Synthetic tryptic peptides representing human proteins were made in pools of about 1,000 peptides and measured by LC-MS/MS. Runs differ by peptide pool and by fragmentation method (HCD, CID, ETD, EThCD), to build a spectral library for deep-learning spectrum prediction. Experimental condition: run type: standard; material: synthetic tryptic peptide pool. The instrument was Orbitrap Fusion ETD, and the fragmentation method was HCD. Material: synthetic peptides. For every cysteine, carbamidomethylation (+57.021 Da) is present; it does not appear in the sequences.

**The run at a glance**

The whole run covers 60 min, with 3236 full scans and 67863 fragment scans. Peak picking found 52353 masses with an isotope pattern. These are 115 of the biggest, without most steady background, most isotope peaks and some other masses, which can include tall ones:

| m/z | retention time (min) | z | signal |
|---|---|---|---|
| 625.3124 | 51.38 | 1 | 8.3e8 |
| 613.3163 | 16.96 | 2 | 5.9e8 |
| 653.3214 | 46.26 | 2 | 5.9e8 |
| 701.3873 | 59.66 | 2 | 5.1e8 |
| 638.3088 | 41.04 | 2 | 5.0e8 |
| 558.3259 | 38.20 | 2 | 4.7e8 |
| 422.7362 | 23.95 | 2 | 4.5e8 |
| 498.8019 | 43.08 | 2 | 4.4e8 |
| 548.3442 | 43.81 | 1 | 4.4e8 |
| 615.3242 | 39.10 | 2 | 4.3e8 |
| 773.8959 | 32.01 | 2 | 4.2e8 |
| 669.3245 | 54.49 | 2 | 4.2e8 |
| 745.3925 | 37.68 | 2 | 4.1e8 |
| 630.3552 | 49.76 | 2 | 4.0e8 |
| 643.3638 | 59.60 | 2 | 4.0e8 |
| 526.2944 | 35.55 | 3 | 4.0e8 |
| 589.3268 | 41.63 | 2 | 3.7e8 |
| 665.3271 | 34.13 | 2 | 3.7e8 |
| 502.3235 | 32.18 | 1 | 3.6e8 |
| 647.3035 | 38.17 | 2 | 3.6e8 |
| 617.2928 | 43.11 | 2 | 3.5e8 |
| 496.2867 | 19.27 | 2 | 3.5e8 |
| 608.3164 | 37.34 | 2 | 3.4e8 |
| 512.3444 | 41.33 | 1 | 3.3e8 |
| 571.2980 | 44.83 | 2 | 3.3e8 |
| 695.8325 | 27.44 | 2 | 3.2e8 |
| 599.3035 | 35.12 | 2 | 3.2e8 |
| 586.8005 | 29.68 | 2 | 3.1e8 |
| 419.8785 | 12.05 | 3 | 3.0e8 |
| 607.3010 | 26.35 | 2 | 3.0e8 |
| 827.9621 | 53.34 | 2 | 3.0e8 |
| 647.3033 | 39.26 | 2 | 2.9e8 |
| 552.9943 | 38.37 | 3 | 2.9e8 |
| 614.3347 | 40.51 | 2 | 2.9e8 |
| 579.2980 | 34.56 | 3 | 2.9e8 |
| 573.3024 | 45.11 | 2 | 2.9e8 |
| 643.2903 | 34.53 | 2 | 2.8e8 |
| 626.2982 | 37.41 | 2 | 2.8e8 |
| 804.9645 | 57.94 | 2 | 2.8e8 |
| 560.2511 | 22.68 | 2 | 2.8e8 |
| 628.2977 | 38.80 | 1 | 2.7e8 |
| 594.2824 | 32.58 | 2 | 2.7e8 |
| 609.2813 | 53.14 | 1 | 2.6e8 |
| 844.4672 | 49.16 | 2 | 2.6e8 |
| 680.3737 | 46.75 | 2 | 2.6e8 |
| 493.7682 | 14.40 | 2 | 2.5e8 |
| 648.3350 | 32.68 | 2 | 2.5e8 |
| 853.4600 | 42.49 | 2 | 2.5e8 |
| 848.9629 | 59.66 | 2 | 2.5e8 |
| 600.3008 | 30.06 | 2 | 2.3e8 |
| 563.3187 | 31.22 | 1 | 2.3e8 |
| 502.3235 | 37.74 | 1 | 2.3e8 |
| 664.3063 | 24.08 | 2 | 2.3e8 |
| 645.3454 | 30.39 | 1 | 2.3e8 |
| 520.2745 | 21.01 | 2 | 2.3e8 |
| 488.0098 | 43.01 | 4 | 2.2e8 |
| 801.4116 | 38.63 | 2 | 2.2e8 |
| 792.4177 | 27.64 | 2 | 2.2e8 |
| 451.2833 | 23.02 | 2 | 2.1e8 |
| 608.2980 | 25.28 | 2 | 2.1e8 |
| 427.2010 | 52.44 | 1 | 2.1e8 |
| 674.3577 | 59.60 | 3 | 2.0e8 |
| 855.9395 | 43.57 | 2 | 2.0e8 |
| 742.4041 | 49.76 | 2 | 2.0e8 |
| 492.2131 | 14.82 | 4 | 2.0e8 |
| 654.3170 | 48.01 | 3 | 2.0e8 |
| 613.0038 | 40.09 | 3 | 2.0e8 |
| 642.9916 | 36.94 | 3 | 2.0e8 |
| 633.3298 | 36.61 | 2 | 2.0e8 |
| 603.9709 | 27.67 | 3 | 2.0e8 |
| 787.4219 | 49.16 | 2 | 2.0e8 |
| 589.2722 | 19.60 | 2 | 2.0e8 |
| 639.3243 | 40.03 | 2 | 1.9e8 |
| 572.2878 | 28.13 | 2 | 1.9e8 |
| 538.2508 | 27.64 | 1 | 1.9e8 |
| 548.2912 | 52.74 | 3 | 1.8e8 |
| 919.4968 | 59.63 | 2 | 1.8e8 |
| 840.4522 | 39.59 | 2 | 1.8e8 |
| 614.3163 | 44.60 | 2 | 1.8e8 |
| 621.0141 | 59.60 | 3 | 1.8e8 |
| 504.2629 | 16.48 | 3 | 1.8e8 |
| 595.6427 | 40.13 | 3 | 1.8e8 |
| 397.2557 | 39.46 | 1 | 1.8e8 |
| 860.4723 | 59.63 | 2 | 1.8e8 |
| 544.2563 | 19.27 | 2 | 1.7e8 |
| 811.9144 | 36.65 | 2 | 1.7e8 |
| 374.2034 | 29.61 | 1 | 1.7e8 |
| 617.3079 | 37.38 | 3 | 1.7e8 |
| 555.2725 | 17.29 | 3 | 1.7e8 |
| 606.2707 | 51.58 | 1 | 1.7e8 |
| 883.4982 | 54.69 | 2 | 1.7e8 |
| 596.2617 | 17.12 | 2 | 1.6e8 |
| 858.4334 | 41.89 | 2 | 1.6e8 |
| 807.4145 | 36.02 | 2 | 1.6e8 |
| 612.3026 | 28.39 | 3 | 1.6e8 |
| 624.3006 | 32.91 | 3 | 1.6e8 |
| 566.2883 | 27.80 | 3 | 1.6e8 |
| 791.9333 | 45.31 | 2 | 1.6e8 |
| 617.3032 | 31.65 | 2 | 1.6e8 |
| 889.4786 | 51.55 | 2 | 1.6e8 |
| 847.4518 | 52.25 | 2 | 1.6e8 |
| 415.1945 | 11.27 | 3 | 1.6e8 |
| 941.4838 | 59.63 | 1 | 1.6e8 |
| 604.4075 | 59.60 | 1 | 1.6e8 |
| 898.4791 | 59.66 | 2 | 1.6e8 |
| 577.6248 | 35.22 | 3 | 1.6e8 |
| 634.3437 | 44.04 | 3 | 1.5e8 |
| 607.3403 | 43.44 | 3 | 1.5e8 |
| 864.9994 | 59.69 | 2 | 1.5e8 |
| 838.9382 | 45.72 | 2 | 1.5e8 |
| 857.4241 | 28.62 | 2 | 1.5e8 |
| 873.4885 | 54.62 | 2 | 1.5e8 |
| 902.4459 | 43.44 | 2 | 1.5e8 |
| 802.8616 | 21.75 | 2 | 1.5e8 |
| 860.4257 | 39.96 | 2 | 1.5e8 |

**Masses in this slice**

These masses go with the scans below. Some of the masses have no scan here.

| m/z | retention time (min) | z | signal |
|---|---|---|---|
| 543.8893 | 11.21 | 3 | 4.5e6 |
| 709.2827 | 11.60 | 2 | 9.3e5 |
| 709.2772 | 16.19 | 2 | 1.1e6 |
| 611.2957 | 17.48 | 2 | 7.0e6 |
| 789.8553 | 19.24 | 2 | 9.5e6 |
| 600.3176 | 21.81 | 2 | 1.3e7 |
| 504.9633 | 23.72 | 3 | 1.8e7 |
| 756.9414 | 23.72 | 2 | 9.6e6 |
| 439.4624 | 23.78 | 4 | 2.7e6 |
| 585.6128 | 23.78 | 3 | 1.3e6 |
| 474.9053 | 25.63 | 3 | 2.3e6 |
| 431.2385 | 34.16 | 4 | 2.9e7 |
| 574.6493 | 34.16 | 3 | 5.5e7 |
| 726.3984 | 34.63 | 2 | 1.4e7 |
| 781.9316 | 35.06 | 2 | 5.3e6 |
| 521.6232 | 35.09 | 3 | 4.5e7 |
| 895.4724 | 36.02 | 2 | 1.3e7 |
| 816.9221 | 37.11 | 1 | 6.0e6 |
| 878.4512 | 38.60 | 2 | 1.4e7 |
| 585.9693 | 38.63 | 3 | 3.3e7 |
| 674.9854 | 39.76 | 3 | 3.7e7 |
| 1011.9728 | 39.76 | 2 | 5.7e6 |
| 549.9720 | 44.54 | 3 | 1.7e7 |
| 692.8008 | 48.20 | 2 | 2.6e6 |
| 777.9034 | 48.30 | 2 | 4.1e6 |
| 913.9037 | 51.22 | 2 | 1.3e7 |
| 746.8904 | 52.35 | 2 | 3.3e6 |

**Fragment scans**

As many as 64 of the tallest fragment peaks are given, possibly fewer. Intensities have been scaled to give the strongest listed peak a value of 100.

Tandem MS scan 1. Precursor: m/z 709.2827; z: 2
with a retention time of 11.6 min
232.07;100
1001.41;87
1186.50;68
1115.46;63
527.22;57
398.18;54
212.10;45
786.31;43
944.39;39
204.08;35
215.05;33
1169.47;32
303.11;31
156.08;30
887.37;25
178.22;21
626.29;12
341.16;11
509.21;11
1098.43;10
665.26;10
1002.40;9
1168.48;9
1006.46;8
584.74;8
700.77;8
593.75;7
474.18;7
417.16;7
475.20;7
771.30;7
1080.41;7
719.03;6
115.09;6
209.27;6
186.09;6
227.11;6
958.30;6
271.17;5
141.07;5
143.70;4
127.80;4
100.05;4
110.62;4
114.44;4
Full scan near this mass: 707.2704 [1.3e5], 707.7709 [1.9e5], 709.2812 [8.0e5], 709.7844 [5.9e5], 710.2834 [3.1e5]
Candidates:
* ACANGGTCVEGGGAH [99%]
Peak identities: b2 = 232.07, y11 = 1001.41, y13 = 1186.50, y12 = 1115.46, y6 = 527.22, y5 = 398.18, y8 = 786.31, y10 = 944.39, a2 = 204.08, y13-NH3 = 1169.47, b3 = 303.11, y1 = 156.08, y9 = 887.37, y7 = 626.29, y4 = 341.16, y6-H2O = 509.21, y12-NH3 = 1098.43, y14-NH3 2+ = 665.26, y11 isotope = 1002.40, y13-H2O = 1168.48, y13-H2O 2+ = 584.74, parent-NH3 2+ = 700.77, y13 2+ = 593.75, b5 = 474.18, b4 = 417.16, internal-AN = 186.09, y2 = 227.11

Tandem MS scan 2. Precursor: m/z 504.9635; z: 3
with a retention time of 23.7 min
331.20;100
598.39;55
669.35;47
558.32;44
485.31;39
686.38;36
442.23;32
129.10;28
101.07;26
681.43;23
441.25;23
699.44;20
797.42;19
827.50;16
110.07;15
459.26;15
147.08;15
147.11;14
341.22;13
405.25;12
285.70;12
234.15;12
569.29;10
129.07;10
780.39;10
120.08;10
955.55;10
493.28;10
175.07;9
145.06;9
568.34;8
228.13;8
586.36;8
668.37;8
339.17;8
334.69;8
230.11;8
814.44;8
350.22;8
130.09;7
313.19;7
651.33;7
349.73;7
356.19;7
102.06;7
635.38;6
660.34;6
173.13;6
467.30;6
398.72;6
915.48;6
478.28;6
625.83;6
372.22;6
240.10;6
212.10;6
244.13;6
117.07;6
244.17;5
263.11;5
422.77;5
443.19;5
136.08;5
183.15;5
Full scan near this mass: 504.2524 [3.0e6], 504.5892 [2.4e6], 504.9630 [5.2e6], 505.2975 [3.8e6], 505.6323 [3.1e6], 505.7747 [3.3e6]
Candidates:
* SGVKIITQQVQPSK [99%]
Peak identities: y3 = 331.20, b6 = 598.39, y6-NH3 = 669.35, y5 = 558.32, b5 = 485.31, y6 = 686.38, y4-NH3 = 442.23, y1-H2O = 129.10, Imm-Q = 101.07, b7-H2O = 681.43, y4-H2O = 441.25, b7 = 699.44, y7-NH3 = 797.42, b8 = 827.50, y4 = 459.26, y1 = 147.11, b7-H2O 2+ = 341.22, b8-H2O 2+ = 405.25, y2 = 234.15, b9 = 955.55, b2 = 145.06, internal-QV = 228.13, y6-H2O = 668.37, y6-H2O 2+ = 334.69, internal-TQ = 230.11, y7 = 814.44, b7 2+ = 350.22, y1-NH3 = 130.09, y3-H2O = 313.19, internal-QQV = 356.19, y11 2+ = 635.38, b5-H2O = 467.30, y7-H2O 2+ = 398.72, y8 = 915.48, b9 2+ = 478.28, b4 = 372.22, internal-TQ-H2O = 212.10, b3 = 244.13, a2 = 117.07

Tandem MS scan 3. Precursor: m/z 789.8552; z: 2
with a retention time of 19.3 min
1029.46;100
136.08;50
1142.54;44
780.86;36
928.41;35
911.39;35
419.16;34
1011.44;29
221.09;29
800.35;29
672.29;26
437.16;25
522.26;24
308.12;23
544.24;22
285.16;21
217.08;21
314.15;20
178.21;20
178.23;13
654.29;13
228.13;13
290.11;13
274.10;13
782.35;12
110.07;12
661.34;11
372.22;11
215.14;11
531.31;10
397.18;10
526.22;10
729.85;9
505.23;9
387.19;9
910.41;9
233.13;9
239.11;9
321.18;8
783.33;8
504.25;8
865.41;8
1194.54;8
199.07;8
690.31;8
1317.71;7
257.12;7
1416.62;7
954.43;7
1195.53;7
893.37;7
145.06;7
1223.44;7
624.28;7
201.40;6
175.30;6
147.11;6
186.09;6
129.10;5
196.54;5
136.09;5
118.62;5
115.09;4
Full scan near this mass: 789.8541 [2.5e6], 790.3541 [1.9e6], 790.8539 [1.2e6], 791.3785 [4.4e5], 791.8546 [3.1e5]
Candidates:
* YGSELTQQQETHTG [99%]
Peak identities: y9 = 1029.46, Imm-Y = 136.08, y10 = 1142.54, y8 = 928.41, y8-NH3 = 911.39, b4-H2O = 419.16, y9-H2O = 1011.44, b2 = 221.09, y7 = 800.35, y6 = 672.29, b4 = 437.16, b3 = 308.12, y5 = 544.24, internal-SE = 217.08, y3 = 314.15, y6-H2O = 654.29, b3-H2O = 290.11, internal-GSE = 274.10, y7-H2O = 782.35, Imm-H = 110.07, internal-LT = 215.14, y4-H2O = 397.18, y5-H2O = 526.22, internal-GSEL = 387.19, y8-H2O = 910.41, internal-TH = 239.11, y7-NH3 = 783.33, internal-SE-H2O = 199.07, internal-QQ = 257.12, internal-GS = 145.06

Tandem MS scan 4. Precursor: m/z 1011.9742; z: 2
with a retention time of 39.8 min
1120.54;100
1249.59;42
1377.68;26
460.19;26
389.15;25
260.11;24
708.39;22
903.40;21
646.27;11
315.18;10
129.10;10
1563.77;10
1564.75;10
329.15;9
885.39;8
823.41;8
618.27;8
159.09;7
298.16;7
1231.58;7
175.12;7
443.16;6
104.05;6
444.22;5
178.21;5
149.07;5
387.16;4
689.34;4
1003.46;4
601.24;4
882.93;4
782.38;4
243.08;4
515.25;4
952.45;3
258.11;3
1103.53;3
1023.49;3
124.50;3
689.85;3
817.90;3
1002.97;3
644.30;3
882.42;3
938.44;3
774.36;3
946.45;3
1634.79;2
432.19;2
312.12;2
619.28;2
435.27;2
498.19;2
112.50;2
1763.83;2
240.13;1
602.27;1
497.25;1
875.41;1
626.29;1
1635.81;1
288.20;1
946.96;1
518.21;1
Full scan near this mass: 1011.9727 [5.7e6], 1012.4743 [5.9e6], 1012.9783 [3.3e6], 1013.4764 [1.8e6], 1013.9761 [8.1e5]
Candidates:
* MQEAWKEPAEDCLFLR [99%]
Peak identities: y9 = 1120.54, y10 = 1249.59, y11 = 1377.68, b4 = 460.19, b3 = 389.15, b2 = 260.11, y5 = 708.39, b7 = 903.40, b5 = 646.27, internal-WK = 315.18, y12 = 1563.77, y12 isotope = 1564.75, internal-QEA = 329.15, b7-H2O = 885.39, y6 = 823.41, a5 = 618.27, Imm-W = 159.09, y10-H2O = 1231.58, y1 = 175.12, b4-NH3 = 443.16, Imm-M = 104.05, internal-WKE = 444.22, internal-EAW = 387.16, y11 2+ = 689.34, parent-NH3 2+ = 1003.46, y14 2+ isotope = 882.93, y12 2+ = 782.38, b2-NH3 = 243.08, internal-EAWK = 515.25, y7 = 952.45, internal-QE = 258.11, y8 = 1023.49, y11 2+ isotope = 689.85, y13 2+ = 817.90, parent-H2O 2+ = 1002.97, y14 2+ = 882.42, b6 = 774.36, y15 2+ = 946.45, y13 = 1634.79, a4 = 432.19, y3 = 435.27, y14 = 1763.83, a7 = 875.41, y13 isotope = 1635.81, y2 = 288.20, y15 2+ isotope = 946.96

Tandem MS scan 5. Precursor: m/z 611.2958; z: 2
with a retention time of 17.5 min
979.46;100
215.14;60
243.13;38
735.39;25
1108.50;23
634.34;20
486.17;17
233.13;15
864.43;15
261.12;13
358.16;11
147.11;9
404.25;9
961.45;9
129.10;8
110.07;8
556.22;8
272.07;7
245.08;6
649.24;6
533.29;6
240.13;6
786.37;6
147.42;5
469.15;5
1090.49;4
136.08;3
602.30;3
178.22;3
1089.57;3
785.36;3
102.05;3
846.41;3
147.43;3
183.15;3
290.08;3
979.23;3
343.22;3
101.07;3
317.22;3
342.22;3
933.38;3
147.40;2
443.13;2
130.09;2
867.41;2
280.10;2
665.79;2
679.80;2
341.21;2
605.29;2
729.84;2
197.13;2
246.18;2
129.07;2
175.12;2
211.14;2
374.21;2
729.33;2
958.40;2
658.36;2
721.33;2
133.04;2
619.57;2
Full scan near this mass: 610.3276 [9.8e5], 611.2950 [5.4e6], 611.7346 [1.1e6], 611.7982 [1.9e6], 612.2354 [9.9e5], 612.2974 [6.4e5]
Candidates:
* LEDETTESAVK [99%]
Peak identities: y9 = 979.46, a2 = 215.14, b2 = 243.13, y7 = 735.39, y10 = 1108.50, y6 = 634.34, y8 = 864.43, b3 = 358.16, y1 = 147.11, y4 = 404.25, y9-H2O = 961.45, y1-H2O = 129.10, internal-ED = 245.08, y5 = 533.29, y10-H2O = 1090.49, Imm-E = 102.05, y8-H2O = 846.41, y3 = 317.22, y1-NH3 = 130.09, y2 = 246.18, b9-H2O = 958.40

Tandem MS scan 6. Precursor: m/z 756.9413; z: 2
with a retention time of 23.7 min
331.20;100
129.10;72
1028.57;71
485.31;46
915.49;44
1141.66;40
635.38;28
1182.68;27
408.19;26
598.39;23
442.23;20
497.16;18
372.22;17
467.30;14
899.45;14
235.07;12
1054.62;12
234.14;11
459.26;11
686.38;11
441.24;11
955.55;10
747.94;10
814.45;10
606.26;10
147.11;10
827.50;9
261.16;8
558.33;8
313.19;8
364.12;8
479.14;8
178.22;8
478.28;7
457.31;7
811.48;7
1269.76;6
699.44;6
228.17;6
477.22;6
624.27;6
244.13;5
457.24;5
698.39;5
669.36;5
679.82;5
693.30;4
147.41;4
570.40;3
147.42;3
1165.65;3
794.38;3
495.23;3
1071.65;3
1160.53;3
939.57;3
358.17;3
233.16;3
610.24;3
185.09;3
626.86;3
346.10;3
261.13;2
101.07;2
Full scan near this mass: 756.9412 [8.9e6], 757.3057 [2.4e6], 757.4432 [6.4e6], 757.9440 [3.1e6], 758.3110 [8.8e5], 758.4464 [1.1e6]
The same neutral mass as scan 2, in a different charge state and at about the same time. Recurring here: that scan's y1, y2, y3, y4, y5, y6, y8 and y11 2+.
Candidates:
* SGVKIITQQVQPSK [99%]
Peak identities: y3 = 331.20, y1-H2O = 129.10, y9 = 1028.57, b5 = 485.31, y8 = 915.49, y10 = 1141.66, y11 2+ = 635.38, b11 = 1182.68, b6 = 598.39, y4-NH3 = 442.23, b4 = 372.22, b5-H2O = 467.30, b10 = 1054.62, y2 = 234.14, y4 = 459.26, y6 = 686.38, y4-H2O = 441.24, b9 = 955.55, y1 = 147.11, b8 = 827.50, y5 = 558.33, y3-H2O = 313.19, b9 2+ = 478.28, a5 = 457.31, y11 = 1269.76, b7 = 699.44, internal-VK = 228.17, b3 = 244.13, internal-TQQV = 457.24, y6-NH3 = 669.36, a6 = 570.40, b11-NH3 = 1165.65, internal-TQQ = 358.17, internal-PS = 185.09, y11-NH3 2+ = 626.86, Imm-Q = 101.07

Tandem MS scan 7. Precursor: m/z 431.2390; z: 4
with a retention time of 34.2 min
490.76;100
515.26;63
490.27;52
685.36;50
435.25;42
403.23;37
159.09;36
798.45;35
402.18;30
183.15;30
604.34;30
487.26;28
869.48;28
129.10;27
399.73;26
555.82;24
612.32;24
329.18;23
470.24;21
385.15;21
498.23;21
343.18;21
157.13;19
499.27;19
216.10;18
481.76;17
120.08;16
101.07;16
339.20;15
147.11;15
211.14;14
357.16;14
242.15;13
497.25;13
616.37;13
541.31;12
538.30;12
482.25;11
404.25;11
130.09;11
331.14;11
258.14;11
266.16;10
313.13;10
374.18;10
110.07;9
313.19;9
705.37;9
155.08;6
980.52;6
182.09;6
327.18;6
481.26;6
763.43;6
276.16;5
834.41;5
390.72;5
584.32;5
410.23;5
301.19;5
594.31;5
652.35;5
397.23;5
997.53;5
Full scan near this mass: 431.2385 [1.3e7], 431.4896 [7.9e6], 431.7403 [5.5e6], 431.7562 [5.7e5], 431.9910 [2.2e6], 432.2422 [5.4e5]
Candidates:
* WSGALPLQALGSHKEK [99%]
Peak identities: y9-NH3 2+ = 490.76, b5 = 515.26, y9-H2O 2+ = 490.27, y6 = 685.36, y8 2+ = 435.25, y11 3+ = 403.23, Imm-W = 159.09, y7 = 798.45, b4 = 402.18, internal-LP-CO = 183.15, y11 2+ = 604.34, a5 = 487.26, y8 = 869.48, y1-H2O = 129.10, y7 2+ = 399.73, y10 2+ = 555.82, b6 = 612.32, internal-SGAL = 329.18, y6 2+ = 343.18, y9 2+ = 499.27, internal-SGA = 216.10, Imm-Q = 101.07, internal-PLQ = 339.20, y1 = 147.11, internal-LP = 211.14, internal-LQ = 242.15, b5-H2O = 497.25, y4 = 541.31, y3 = 404.25, y1-NH3 = 130.09, b3 = 331.14, y2-H2O = 258.14, internal-HK = 266.16, b3-H2O = 313.13, a4 = 374.18, Imm-H = 110.07, internal-LQA = 313.19, y2 = 276.16, y7-H2O 2+ = 390.72, a6 = 584.32, y9 = 997.53

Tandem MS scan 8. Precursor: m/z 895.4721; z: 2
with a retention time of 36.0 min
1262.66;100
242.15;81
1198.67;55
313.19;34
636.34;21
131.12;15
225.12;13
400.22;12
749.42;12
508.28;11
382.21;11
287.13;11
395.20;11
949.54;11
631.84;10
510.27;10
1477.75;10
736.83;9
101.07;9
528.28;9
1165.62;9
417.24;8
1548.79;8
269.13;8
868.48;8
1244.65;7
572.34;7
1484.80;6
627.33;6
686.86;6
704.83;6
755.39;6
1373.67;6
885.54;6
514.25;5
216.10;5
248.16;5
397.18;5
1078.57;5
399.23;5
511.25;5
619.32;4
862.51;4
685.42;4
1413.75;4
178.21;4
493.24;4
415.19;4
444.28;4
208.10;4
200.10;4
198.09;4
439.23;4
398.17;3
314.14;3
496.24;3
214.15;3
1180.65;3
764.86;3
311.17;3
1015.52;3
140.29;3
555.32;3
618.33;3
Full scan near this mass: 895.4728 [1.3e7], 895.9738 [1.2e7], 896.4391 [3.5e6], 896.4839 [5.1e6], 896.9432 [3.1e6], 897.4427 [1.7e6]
Candidates:
* LQASQPSESLIQLM[+15.9949]TK [99%]
Peak identities: y11 = 1262.66, b2 = 242.15, y11-CH4SO = 1198.67, b3 = 313.19, y5 = 636.34, b2-NH3 = 225.12, b4 = 400.22, y6 = 749.42, y4 = 508.28, b4-H2O = 382.21, internal-QAS = 287.13, y3 = 395.20, y8 = 949.54, y11 2+ = 631.84, b5-H2O = 510.27, y13 = 1477.75, Imm-Q = 101.07, b5 = 528.28, y10 = 1165.62, y14 = 1548.79, internal-QAS-H2O = 269.13, y11-H2O = 1244.65, y5-CH4SO = 572.34, y14-CH4SO = 1484.80, internal-PSESLI = 627.33, y12-H2O 2+ = 686.86, y8-CH4SO = 885.54, internal-PSESL = 514.25, internal-SQ = 216.10, y2 = 248.16, y9 = 1078.57, b5-NH3 = 511.25, y5-NH3 = 619.32, y7 = 862.51, y6-CH4SO = 685.42, y13-CH4SO = 1413.75, internal-QASQ = 415.19, y4-CH4SO = 444.28, internal-QA = 200.10, internal-SQ-H2O = 198.09, internal-PSE = 314.14, a2 = 214.15, y5-H2O = 618.33

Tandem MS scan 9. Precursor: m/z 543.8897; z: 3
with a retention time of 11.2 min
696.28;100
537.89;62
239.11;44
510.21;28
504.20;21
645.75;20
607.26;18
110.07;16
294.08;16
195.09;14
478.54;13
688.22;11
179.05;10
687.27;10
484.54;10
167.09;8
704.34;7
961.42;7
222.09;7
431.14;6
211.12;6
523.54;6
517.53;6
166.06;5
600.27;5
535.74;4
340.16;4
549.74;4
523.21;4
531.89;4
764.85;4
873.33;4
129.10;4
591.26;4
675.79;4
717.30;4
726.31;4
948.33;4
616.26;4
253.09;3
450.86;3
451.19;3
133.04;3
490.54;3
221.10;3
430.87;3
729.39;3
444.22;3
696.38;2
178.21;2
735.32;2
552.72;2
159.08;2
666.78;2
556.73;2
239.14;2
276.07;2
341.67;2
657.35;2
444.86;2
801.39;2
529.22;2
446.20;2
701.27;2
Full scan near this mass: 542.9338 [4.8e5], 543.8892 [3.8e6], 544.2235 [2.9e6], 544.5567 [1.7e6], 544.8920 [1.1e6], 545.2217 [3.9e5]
Candidates:
* THTGERPYPCHDC [99%]
Peak identities: y11 2+ = 696.28, parent-H2O 3+ = 537.89, b2 = 239.11, y12 3+ = 510.21, y10 2+ = 645.75, Imm-H = 110.07, y2 = 294.08, y5 = 688.22, y1 = 179.05, y11-H2O 2+ = 687.27, y3 = 431.14, a2 = 211.12, b10 2+ = 600.27, b3 = 340.16, b10-H2O 2+ = 591.26, b12-H2O 2+ = 717.30, b12 2+ = 726.31, y7 = 948.33, internal-HD = 253.09, Imm-C(cam) = 133.04, b2-H2O = 221.10, internal-TGER = 444.22, y8 2+ = 552.72, internal-TG = 159.08, y2-H2O = 276.07, b6 2+ = 341.67

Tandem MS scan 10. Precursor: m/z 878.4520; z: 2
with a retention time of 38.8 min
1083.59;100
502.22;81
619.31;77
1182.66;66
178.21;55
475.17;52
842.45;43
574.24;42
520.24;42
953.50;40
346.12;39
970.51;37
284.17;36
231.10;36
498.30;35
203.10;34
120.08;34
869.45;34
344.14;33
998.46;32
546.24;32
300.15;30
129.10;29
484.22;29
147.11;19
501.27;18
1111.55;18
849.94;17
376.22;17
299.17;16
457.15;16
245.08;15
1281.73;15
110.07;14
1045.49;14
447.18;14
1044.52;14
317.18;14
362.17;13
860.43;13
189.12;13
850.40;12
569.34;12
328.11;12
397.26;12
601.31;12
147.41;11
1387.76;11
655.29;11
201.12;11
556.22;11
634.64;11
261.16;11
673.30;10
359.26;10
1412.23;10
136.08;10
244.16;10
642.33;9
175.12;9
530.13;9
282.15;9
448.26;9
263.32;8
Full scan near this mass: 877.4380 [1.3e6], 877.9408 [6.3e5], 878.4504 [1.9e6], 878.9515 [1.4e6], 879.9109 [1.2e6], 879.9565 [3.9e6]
Candidates:
* TEDEVVLQCIATIHK [99%]
Peak identities: y9 = 1083.59, y10 = 1182.66, b4 = 475.17, y7 = 842.45, b5 = 574.24, y8-NH3 = 953.50, b3 = 346.12, y8 = 970.51, y2 = 284.17, b2 = 231.10, y4 = 498.30, a2 = 203.10, parent-H2O 2+ = 869.45, internal-DEV = 344.14, a5 = 546.24, y1-H2O = 129.10, y1 = 147.11, b4-H2O = 457.15, internal-ED = 245.08, y11 = 1281.73, Imm-H = 110.07, y5 = 569.34, b3-H2O = 328.11, y3 = 397.26, b6-H2O = 655.29, b5-H2O = 556.22, b6 = 673.30

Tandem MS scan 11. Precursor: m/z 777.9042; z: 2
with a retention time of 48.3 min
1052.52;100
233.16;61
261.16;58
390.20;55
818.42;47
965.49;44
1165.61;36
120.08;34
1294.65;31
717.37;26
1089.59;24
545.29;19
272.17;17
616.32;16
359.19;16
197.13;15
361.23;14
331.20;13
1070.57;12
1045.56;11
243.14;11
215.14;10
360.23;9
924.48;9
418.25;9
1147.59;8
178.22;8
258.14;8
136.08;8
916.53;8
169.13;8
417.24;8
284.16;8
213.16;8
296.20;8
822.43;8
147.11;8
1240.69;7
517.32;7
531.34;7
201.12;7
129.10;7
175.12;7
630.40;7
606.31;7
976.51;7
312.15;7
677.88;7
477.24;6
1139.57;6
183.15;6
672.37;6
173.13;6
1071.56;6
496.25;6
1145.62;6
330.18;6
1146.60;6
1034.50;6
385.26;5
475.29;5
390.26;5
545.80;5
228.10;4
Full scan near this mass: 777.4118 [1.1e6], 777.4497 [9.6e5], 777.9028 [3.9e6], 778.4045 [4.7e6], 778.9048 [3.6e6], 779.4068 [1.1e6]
Candidates:
* FLEISFTTACIPR [99%]
Peak identities: y9 = 1052.52, a2 = 233.16, b2 = 261.16, b3 = 390.20, y7 = 818.42, y8 = 965.49, y10 = 1165.61, Imm-F = 120.08, y11 = 1294.65, y6 = 717.37, y4 = 545.29, y2 = 272.17, y5 = 616.32, y6 2+ = 359.19, internal-LE = 243.14, internal-LE-CO = 215.14, y10-H2O = 1147.59, internal-IS = 201.12, y1 = 175.12, internal-IS-CO = 173.13, y9-H2O = 1034.50, y3 = 385.26

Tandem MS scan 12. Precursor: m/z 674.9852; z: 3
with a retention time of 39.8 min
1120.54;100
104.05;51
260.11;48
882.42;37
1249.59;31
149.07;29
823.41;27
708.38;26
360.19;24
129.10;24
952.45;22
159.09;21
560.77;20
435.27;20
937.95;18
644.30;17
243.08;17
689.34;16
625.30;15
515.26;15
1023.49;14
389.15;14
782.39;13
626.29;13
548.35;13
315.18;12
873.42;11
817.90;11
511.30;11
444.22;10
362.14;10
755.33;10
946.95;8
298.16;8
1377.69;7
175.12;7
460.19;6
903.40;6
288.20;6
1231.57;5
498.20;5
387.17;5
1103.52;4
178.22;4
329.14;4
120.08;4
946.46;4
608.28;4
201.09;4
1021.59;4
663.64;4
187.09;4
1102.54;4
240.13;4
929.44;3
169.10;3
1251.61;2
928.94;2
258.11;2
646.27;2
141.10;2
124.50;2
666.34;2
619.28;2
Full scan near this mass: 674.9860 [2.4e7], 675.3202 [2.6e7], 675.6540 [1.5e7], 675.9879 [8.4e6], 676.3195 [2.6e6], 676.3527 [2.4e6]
The same neutral mass as scan 4, at another charge and at about the same time. Recurring here: that scan's y9, y10, y11, y11 2+, y12 2+, y13 2+, y14 2+ and y15 2+.
Candidates:
* MQEAWKEPAEDCLFLR [99%]
Peak identities: y9 = 1120.54, Imm-M = 104.05, b2 = 260.11, y14 2+ = 882.42, y10 = 1249.59, y6 = 823.41, y5 = 708.38, y7 = 952.45, Imm-W = 159.09, y9 2+ = 560.77, y3 = 435.27, y15-NH3 2+ = 937.95, b2-NH3 = 243.08, y11 2+ = 689.34, y10 2+ = 625.30, internal-EAWK = 515.26, y8 = 1023.49, b3 = 389.15, y12 2+ = 782.39, y4 = 548.35, internal-WK = 315.18, y14-H2O 2+ = 873.42, y13 2+ = 817.90, internal-WKE = 444.22, y15 2+ isotope = 946.95, y11 = 1377.69, y1 = 175.12, b4 = 460.19, b7 = 903.40, y2 = 288.20, y10-H2O = 1231.57, internal-EAW = 387.17, y9-NH3 = 1103.52, internal-QEA = 329.14, Imm-F = 120.08, y15 2+ = 946.46, internal-EA = 201.09, y9-H2O = 1102.54, internal-PA = 169.10, internal-QE = 258.11, internal-PA-CO = 141.10

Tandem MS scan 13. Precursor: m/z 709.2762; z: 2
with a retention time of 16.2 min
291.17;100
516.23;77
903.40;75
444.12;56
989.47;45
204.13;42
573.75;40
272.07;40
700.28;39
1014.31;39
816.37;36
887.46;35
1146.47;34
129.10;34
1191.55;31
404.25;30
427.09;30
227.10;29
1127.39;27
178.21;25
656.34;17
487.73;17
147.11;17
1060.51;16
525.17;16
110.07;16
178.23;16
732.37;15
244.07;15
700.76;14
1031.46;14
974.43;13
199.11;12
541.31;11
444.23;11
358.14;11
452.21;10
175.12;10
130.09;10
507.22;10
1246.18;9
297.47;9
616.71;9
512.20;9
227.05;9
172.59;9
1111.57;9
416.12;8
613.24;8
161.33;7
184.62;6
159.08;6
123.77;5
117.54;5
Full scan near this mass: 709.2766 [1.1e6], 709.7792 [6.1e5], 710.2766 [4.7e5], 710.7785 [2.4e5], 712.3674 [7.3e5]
Candidates: not identified

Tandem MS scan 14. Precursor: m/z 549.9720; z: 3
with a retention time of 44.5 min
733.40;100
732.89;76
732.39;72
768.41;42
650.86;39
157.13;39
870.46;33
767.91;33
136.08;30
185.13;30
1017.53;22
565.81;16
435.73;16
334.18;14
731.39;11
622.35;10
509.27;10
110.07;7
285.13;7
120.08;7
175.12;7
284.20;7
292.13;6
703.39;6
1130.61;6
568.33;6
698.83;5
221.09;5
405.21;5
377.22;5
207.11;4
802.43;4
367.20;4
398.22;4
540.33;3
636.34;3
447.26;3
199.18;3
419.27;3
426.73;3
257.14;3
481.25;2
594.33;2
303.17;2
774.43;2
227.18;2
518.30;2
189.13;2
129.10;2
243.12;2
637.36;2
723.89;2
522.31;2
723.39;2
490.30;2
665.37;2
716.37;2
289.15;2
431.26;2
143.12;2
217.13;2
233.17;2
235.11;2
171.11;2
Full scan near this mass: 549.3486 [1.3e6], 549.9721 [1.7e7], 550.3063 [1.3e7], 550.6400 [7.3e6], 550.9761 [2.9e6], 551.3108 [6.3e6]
Candidates:
* IAYGLLFHPNAYLR [99%]
Peak identities: y6 = 733.40, y12 2+ isotope = 732.89, y12 2+ = 732.39, y13 2+ isotope = 768.41, y11 2+ = 650.86, a2 = 157.13, y7 = 870.46, y13 2+ = 767.91, Imm-Y = 136.08, b2 = 185.13, y8 = 1017.53, y9 2+ = 565.81, y7 2+ = 435.73, internal-YGL = 334.18, y10 2+ = 622.35, y8 2+ = 509.27, Imm-H = 110.07, internal-FH = 285.13, Imm-F = 120.08, y1 = 175.12, internal-GLL = 284.20, internal-AYG = 292.13, y9 = 1130.61, internal-YG = 221.09, b4 = 405.21, a4 = 377.22, internal-AY-CO = 207.11, y6 2+ = 367.20, internal-LFH = 398.22, y5 = 636.34, internal-YGLL = 447.26, internal-LL-CO = 199.18, internal-FH-CO = 257.14, internal-LL = 227.18, b5 = 518.30, a5 = 490.30, y6-NH3 = 716.37, internal-GLLF = 431.26, internal-GL-CO = 143.12, internal-AY = 235.11, internal-GL = 171.11

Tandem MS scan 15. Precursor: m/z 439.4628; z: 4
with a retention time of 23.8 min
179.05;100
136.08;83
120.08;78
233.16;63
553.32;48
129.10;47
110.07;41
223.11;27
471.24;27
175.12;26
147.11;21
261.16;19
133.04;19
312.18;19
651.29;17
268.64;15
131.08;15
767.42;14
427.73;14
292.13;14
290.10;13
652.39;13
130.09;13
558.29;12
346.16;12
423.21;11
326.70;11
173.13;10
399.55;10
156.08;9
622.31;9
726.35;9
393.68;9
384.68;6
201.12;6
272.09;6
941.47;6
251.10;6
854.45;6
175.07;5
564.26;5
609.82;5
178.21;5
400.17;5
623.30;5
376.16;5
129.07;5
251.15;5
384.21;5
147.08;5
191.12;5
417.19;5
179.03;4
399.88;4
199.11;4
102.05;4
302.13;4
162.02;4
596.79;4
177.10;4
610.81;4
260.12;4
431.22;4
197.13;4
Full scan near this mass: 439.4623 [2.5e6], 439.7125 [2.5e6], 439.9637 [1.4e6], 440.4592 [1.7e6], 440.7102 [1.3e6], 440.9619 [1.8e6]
Candidates:
* CGKAFSYSSDVIQHR [99%]
Peak identities: Imm-Y = 136.08, Imm-F = 120.08, y4 = 553.32, Imm-H = 110.07, internal-SY-CO = 223.11, y8 2+ = 471.24, y1 = 175.12, a1 = 133.04, y2 = 312.18, b6 = 651.29, y6 = 767.42, y7 2+ = 427.73, internal-SSD = 290.10, y5 = 652.39, b3 = 346.16, y3-NH3 = 423.21, y5 2+ = 326.70, internal-SSD-H2O = 272.09, y8 = 941.47, internal-SY = 251.10, y7 = 854.45, internal-SS = 175.07, b5 = 564.26, b4-NH3 = 400.17, a6 = 623.30, y6 2+ = 384.21, internal-SS-CO = 147.08, b4 = 417.19, internal-SDV = 302.13

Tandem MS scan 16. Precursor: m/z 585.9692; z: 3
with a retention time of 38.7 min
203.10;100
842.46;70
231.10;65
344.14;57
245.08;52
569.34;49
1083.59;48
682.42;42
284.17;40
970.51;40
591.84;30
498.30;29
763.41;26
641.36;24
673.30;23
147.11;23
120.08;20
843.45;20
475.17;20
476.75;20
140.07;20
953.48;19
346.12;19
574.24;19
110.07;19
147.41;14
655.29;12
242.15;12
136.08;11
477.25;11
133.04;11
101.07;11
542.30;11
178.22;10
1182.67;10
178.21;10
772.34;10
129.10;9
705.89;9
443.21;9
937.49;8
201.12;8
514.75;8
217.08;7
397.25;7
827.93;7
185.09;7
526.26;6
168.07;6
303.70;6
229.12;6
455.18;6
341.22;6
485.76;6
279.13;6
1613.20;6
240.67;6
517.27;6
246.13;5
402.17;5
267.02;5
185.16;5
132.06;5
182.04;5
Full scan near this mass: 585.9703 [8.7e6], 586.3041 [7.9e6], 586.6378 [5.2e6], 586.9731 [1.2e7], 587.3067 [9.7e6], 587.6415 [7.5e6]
The same neutral mass as scan 10, in a different charge state and at about the same time. Recurring here: scan 10's y2, y3, y4, y5, y7, y8, y9 and y10.
Candidates:
* TEDEVVLQCIATIHK [99%]
Peak identities: a2 = 203.10, y7 = 842.46, b2 = 231.10, internal-DEV = 344.14, internal-ED = 245.08, y5 = 569.34, y9 = 1083.59, y6 = 682.42, y2 = 284.17, y8 = 970.51, y10 2+ = 591.84, y4 = 498.30, y13 2+ = 763.41, y11 2+ = 641.36, b6 = 673.30, y1 = 147.11, y7 isotope = 843.45, b4 = 475.17, y8-H2O 2+ = 476.75, y8-NH3 = 953.48, b3 = 346.12, b5 = 574.24, Imm-H = 110.07, b6-H2O = 655.29, internal-LQ = 242.15, y8-NH3 2+ = 477.25, Imm-C(cam) = 133.04, Imm-Q = 101.07, y9 2+ = 542.30, y10 = 1182.67, y1-H2O = 129.10, y12 2+ = 705.89, internal-DEVV = 443.21, internal-EV-CO = 201.12, internal-ED-CO = 217.08, y3 = 397.25, y14 2+ = 827.93, internal-EV = 229.12, internal-VLQ = 341.22, y8 2+ = 485.76, internal-LQC = 402.17

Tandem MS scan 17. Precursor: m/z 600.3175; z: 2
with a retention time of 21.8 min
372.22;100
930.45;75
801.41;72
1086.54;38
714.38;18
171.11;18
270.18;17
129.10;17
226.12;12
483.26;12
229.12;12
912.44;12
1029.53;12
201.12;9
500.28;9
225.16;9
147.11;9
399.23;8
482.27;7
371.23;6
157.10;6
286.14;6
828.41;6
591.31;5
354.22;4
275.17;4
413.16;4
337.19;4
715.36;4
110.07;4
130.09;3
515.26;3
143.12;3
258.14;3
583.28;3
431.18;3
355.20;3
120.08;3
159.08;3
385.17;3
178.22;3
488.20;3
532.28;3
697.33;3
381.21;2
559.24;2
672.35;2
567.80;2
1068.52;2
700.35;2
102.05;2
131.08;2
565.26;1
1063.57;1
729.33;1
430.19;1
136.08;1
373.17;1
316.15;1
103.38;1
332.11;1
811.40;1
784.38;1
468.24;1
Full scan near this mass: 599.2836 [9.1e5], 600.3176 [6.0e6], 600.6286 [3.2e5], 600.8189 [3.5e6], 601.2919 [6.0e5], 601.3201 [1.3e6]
Candidates:
* LGVESDVQPQK [99%]
Peak identities: y3 = 372.22, y8 = 930.45, y7 = 801.41, y10 = 1086.54, y6 = 714.38, b2 = 171.11, b3 = 270.18, y1-H2O = 129.10, internal-QP = 226.12, y4-NH3 = 483.26, internal-VE = 229.12, y8-H2O = 912.44, y9 = 1029.53, internal-VE-CO = 201.12, y4 = 500.28, y1 = 147.11, b4 = 399.23, y4-H2O = 482.27, a4 = 371.23, internal-GV = 157.10, internal-GVE = 286.14, b8 = 828.41, parent-H2O 2+ = 591.31, y3-H2O = 354.22, y2 = 275.17, y1-NH3 = 130.09, y9 2+ = 515.26, a2 = 143.12, y2-NH3 = 258.14, b6-H2O = 583.28, internal-VESD = 431.18, y3-NH3 = 355.20, b4-H2O = 381.21, a7 = 672.35, y10-H2O = 1068.52, b7 = 700.35, Imm-E = 102.05, internal-SDVQ = 430.19, internal-GVES = 373.17, internal-VES = 316.15, internal-ESD = 332.11, y7-NH3 = 784.38, b5-H2O = 468.24

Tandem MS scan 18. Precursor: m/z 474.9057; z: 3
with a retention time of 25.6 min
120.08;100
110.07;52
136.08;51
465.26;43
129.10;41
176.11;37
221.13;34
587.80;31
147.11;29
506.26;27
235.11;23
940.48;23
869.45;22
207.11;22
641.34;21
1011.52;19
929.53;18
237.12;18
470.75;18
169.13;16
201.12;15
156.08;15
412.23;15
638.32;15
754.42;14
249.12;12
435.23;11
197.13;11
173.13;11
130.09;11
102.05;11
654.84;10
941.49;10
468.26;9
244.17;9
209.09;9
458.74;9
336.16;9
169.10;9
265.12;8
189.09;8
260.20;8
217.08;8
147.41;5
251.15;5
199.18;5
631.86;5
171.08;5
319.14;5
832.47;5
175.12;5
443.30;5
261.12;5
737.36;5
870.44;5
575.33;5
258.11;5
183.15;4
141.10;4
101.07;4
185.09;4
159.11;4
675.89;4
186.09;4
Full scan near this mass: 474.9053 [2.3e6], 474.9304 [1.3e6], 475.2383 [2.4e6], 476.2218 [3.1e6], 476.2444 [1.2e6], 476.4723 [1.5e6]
Candidates:
* FTYAADLTQHQK [99%]
Peak identities: Imm-F = 120.08, Imm-H = 110.07, Imm-Y = 136.08, y1-H2O = 129.10, a2 = 221.13, y10 2+ = 587.80, y1 = 147.11, y9 2+ = 506.26, internal-YA = 235.11, y8 = 940.48, y7 = 869.45, internal-YA-CO = 207.11, y5 = 641.34, y9 = 1011.52, internal-TY-CO = 237.12, y8 2+ = 470.75, y3 = 412.23, y11 2+ = 638.32, y6 = 754.42, b2 = 249.12, y7 2+ = 435.23, y1-NH3 = 130.09, y8 isotope = 941.49, internal-TYA = 336.16, internal-TY = 265.12, y7 isotope = 870.44, internal-AAD = 258.11, Imm-Q = 101.07

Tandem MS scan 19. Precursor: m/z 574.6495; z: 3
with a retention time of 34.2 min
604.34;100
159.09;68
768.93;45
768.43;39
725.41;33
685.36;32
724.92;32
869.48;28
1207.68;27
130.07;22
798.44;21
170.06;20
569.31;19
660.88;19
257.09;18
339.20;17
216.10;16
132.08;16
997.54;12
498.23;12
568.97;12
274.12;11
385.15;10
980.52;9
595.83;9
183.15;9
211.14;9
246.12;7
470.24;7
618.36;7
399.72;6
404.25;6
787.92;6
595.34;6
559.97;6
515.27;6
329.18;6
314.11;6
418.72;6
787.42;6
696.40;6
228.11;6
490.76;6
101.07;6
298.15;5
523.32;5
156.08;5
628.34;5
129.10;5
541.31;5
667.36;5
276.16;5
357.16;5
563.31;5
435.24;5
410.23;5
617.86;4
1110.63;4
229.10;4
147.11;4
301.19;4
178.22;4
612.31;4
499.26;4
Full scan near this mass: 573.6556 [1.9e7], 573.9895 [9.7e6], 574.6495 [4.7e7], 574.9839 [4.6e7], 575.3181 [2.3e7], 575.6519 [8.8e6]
Same neutral mass as scan 7, in a different charge state and at about the same time. Recurring here: that scan's y4, y6, y7, y7 2+, y8, y8 2+, y9 and y11 2+.
Candidates:
* WSGALPLQALGSHKEK [99%]
Peak identities: y11 2+ = 604.34, Imm-W = 159.09, y15 2+ isotope = 768.93, y15 2+ = 768.43, y14 2+ isotope = 725.41, y6 = 685.36, y14 2+ = 724.92, y8 = 869.48, y11 = 1207.68, y7 = 798.44, parent-NH3 3+ isotope = 569.31, y12 2+ = 660.88, internal-PLQ = 339.20, internal-SGA = 216.10, y9 = 997.54, parent-NH3 3+ = 568.97, b2 = 274.12, y9-NH3 = 980.52, y11-NH3 2+ = 595.83, internal-LP-CO = 183.15, internal-LP = 211.14, a2 = 246.12, y7 2+ = 399.72, y3 = 404.25, y11-H2O 2+ = 595.34, b5 = 515.27, internal-SGAL = 329.18, y13 2+ = 696.40, y9-NH3 2+ = 490.76, Imm-Q = 101.07, internal-PLQAL = 523.32, y5 = 628.34, y1-H2O = 129.10, y4 = 541.31, y2 = 276.16, y8 2+ = 435.24, internal-PLQA = 410.23, y10 = 1110.63, y1 = 147.11, b6 = 612.31

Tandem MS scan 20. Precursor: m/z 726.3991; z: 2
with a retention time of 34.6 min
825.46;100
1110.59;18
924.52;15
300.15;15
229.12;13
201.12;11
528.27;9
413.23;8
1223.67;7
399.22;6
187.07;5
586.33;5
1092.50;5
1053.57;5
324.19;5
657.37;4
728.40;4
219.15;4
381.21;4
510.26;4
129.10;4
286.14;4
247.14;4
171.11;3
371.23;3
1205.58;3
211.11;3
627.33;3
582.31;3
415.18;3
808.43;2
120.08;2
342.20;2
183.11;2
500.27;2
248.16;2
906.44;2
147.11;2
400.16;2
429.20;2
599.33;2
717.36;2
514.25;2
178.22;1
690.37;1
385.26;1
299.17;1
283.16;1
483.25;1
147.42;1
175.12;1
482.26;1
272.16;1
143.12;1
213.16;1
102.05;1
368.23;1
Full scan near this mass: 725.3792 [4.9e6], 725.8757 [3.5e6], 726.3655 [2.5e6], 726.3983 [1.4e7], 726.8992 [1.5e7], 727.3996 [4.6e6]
Candidates:
* EVLGEVPAAGGSPLR [99%]
Peak identities: y9 = 825.46, y12 = 1110.59, y10 = 924.52, internal-LGE = 300.15, b2 = 229.12, a2 = 201.12, b5 = 528.27, y9 2+ = 413.23, y13 = 1223.67, b4 = 399.22, internal-GE = 187.07, y6 = 586.33, y11 = 1053.57, b3-H2O = 324.19, y7 = 657.37, y8 = 728.40, b4-H2O = 381.21, b5-H2O = 510.26, internal-GEV = 286.14, internal-LG = 171.11, a4 = 371.23, b2-H2O = 211.11, b6 = 627.33, y9-NH3 = 808.43, b3 = 342.20, a5 = 500.27, a6 = 599.33, y3 = 385.26, y1 = 175.12, internal-LG-CO = 143.12, internal-VL = 213.16, a1 = 102.05, y3-NH3 = 368.23

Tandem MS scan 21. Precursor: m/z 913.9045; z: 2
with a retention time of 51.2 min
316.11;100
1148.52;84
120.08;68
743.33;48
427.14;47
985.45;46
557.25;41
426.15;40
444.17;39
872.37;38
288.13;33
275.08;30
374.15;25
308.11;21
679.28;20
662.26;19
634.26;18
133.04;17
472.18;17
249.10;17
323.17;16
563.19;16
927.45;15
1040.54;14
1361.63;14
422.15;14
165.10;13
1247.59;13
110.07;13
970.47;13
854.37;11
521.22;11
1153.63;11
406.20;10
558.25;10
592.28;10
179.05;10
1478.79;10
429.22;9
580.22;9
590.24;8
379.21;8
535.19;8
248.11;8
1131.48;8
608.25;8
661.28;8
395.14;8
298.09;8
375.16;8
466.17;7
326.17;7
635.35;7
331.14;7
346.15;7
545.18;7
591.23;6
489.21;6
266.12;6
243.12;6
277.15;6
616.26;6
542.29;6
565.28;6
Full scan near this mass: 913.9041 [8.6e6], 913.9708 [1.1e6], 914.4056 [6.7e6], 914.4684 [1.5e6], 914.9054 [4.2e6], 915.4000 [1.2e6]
Candidates:
* ASFCNVYLEWIQHC [99%]
Peak identities: y2 = 316.11, y8 = 1148.52, Imm-F = 120.08, y5 = 743.33, y3-NH3 = 427.14, y7 = 985.45, y4 = 557.25, y3-H2O = 426.15, y3 = 444.17, y6 = 872.37, b3-H2O = 288.13, internal-CN = 275.08, internal-CNV = 374.15, internal-FC = 308.11, b6 = 679.28, b6-NH3 = 662.26, Imm-C(cam) = 133.04, b5-NH3 = 563.19, y10 = 1361.63, internal-FCN = 422.15, y9 = 1247.59, Imm-H = 110.07, y6-H2O = 854.37, internal-FCNV = 521.22, internal-YLE = 406.20, y4 isotope = 558.25, internal-YLEW = 592.28, y1 = 179.05, internal-LEW = 429.22, b5 = 580.22, internal-IQH = 379.21, y8-NH3 = 1131.48, b6-H2O = 661.28, internal-SFC = 395.14, y2-H2O = 298.09, b4 = 466.17, internal-QH = 266.12, internal-YL = 277.15, internal-LEWI = 542.29, internal-WIQH = 565.28

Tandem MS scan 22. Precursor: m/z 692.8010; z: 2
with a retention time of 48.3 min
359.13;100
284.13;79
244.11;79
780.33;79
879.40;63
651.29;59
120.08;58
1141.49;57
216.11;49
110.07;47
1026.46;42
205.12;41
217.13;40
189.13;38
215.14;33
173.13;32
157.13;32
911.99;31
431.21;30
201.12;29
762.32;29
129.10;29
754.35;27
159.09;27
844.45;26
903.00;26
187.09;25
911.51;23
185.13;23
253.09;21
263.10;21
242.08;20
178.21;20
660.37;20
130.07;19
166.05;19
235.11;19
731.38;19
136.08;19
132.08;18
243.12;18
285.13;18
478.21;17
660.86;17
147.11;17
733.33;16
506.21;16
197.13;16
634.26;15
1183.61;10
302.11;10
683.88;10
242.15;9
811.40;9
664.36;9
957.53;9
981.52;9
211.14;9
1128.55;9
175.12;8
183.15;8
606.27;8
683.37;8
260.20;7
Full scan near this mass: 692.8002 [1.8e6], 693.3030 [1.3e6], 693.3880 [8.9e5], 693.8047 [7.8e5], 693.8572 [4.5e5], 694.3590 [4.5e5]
Candidates:
* GWDFVEGYFHQ [99%]
Peak identities: b3 = 359.13, y2 = 284.13, b2 = 244.11, y6 = 780.33, y7 = 879.40, y5 = 651.29, Imm-F = 120.08, y9 = 1141.49, a2 = 216.11, Imm-H = 110.07, y8 = 1026.46, y3 = 431.21, y6-H2O = 762.32, Imm-W = 159.09, internal-DF = 263.10, internal-DF-CO = 235.11, Imm-Y = 136.08, internal-FH = 285.13, a4 = 478.21, b4 = 506.21, y5-NH3 = 634.26, internal-WD = 302.11

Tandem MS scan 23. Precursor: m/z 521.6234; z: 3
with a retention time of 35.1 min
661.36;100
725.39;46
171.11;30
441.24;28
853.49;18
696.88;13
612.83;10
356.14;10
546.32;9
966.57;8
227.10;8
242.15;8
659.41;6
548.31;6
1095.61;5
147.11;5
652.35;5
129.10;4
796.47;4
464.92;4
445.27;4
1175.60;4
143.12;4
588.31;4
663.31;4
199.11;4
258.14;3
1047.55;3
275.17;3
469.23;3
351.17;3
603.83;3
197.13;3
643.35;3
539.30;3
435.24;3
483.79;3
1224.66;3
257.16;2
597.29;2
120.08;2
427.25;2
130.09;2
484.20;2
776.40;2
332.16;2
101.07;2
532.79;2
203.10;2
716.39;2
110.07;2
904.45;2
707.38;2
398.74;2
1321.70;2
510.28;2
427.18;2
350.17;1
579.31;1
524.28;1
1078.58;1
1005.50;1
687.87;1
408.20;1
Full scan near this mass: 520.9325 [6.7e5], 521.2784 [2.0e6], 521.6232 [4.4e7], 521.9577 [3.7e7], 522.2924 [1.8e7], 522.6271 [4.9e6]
Candidates:
* GAIPEEIGHLTGLQK [85%]
* GIAPEEIGHLTGLQK [10%]
The order of two neighbouring residues is in doubt.
Peak identities for the leading candidate: y12 2+ = 661.36, internal-IG = 171.11, y12 3+ = 441.24, y8 = 853.49, y11 2+ = 612.83, internal-PEE = 356.14, y5 = 546.32, y9 = 966.57, internal-PE = 227.10, b3 = 242.15, y6 = 659.41, y10 2+ = 548.31, y10 = 1095.61, y1 = 147.11, y12-H2O 2+ = 652.35, y1-H2O = 129.10, y7 = 796.47, y4 = 445.27, b12 = 1175.60, internal-IG-CO = 143.12, b12 2+ = 588.31, internal-PEEIGH = 663.31, internal-PE-CO = 199.11, y2-NH3 = 258.14, y2 = 275.17, internal-IPEE = 469.23, y11-H2O 2+ = 603.83, y10-H2O 2+ = 539.30, y9 2+ = 483.79, y11 = 1224.66, y2-H2O = 257.16, b6 = 597.29, y8 2+ = 427.25, y1-NH3 = 130.09, a2 = 101.07, Imm-H = 110.07, b9 = 904.45, y7 2+ = 398.74, y12 = 1321.70, b12-H2O 2+ = 579.31

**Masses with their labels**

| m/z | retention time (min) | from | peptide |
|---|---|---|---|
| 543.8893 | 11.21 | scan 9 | THTGERPYPCHDC |
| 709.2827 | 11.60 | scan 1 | ACANGGTCVEGGGAH |
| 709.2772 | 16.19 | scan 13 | unknown |
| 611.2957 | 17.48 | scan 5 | LEDETTESAVK |
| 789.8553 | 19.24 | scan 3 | YGSELTQQQETHTG |
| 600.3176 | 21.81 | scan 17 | LGVESDVQPQK |
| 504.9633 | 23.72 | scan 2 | SGVKIITQQVQPSK |
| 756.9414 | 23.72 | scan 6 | SGVKIITQQVQPSK |
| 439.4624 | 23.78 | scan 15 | CGKAFSYSSDVIQHR |
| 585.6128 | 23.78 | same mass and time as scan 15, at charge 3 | CGKAFSYSSDVIQHR |
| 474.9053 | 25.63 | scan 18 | FTYAADLTQHQK |
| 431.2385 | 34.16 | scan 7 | WSGALPLQALGSHKEK |
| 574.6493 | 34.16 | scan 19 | WSGALPLQALGSHKEK |
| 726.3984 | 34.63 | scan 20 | EVLGEVPAAGGSPLR |
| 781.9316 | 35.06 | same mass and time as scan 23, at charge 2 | GAIPEEIGHLTGLQK |
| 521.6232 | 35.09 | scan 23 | GAIPEEIGHLTGLQK |
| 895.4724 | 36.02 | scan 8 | LQASQPSESLIQLM[+15.9949]TK |
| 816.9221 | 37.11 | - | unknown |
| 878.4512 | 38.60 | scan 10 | TEDEVVLQCIATIHK |
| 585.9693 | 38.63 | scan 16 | TEDEVVLQCIATIHK |
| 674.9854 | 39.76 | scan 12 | MQEAWKEPAEDCLFLR |
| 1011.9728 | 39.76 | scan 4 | MQEAWKEPAEDCLFLR |
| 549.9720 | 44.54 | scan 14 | IAYGLLFHPNAYLR |
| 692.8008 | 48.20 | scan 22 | GWDFVEGYFHQ |
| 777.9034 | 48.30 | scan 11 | FLEISFTTACIPR |
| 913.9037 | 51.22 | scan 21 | ASFCNVYLEWIQHC |
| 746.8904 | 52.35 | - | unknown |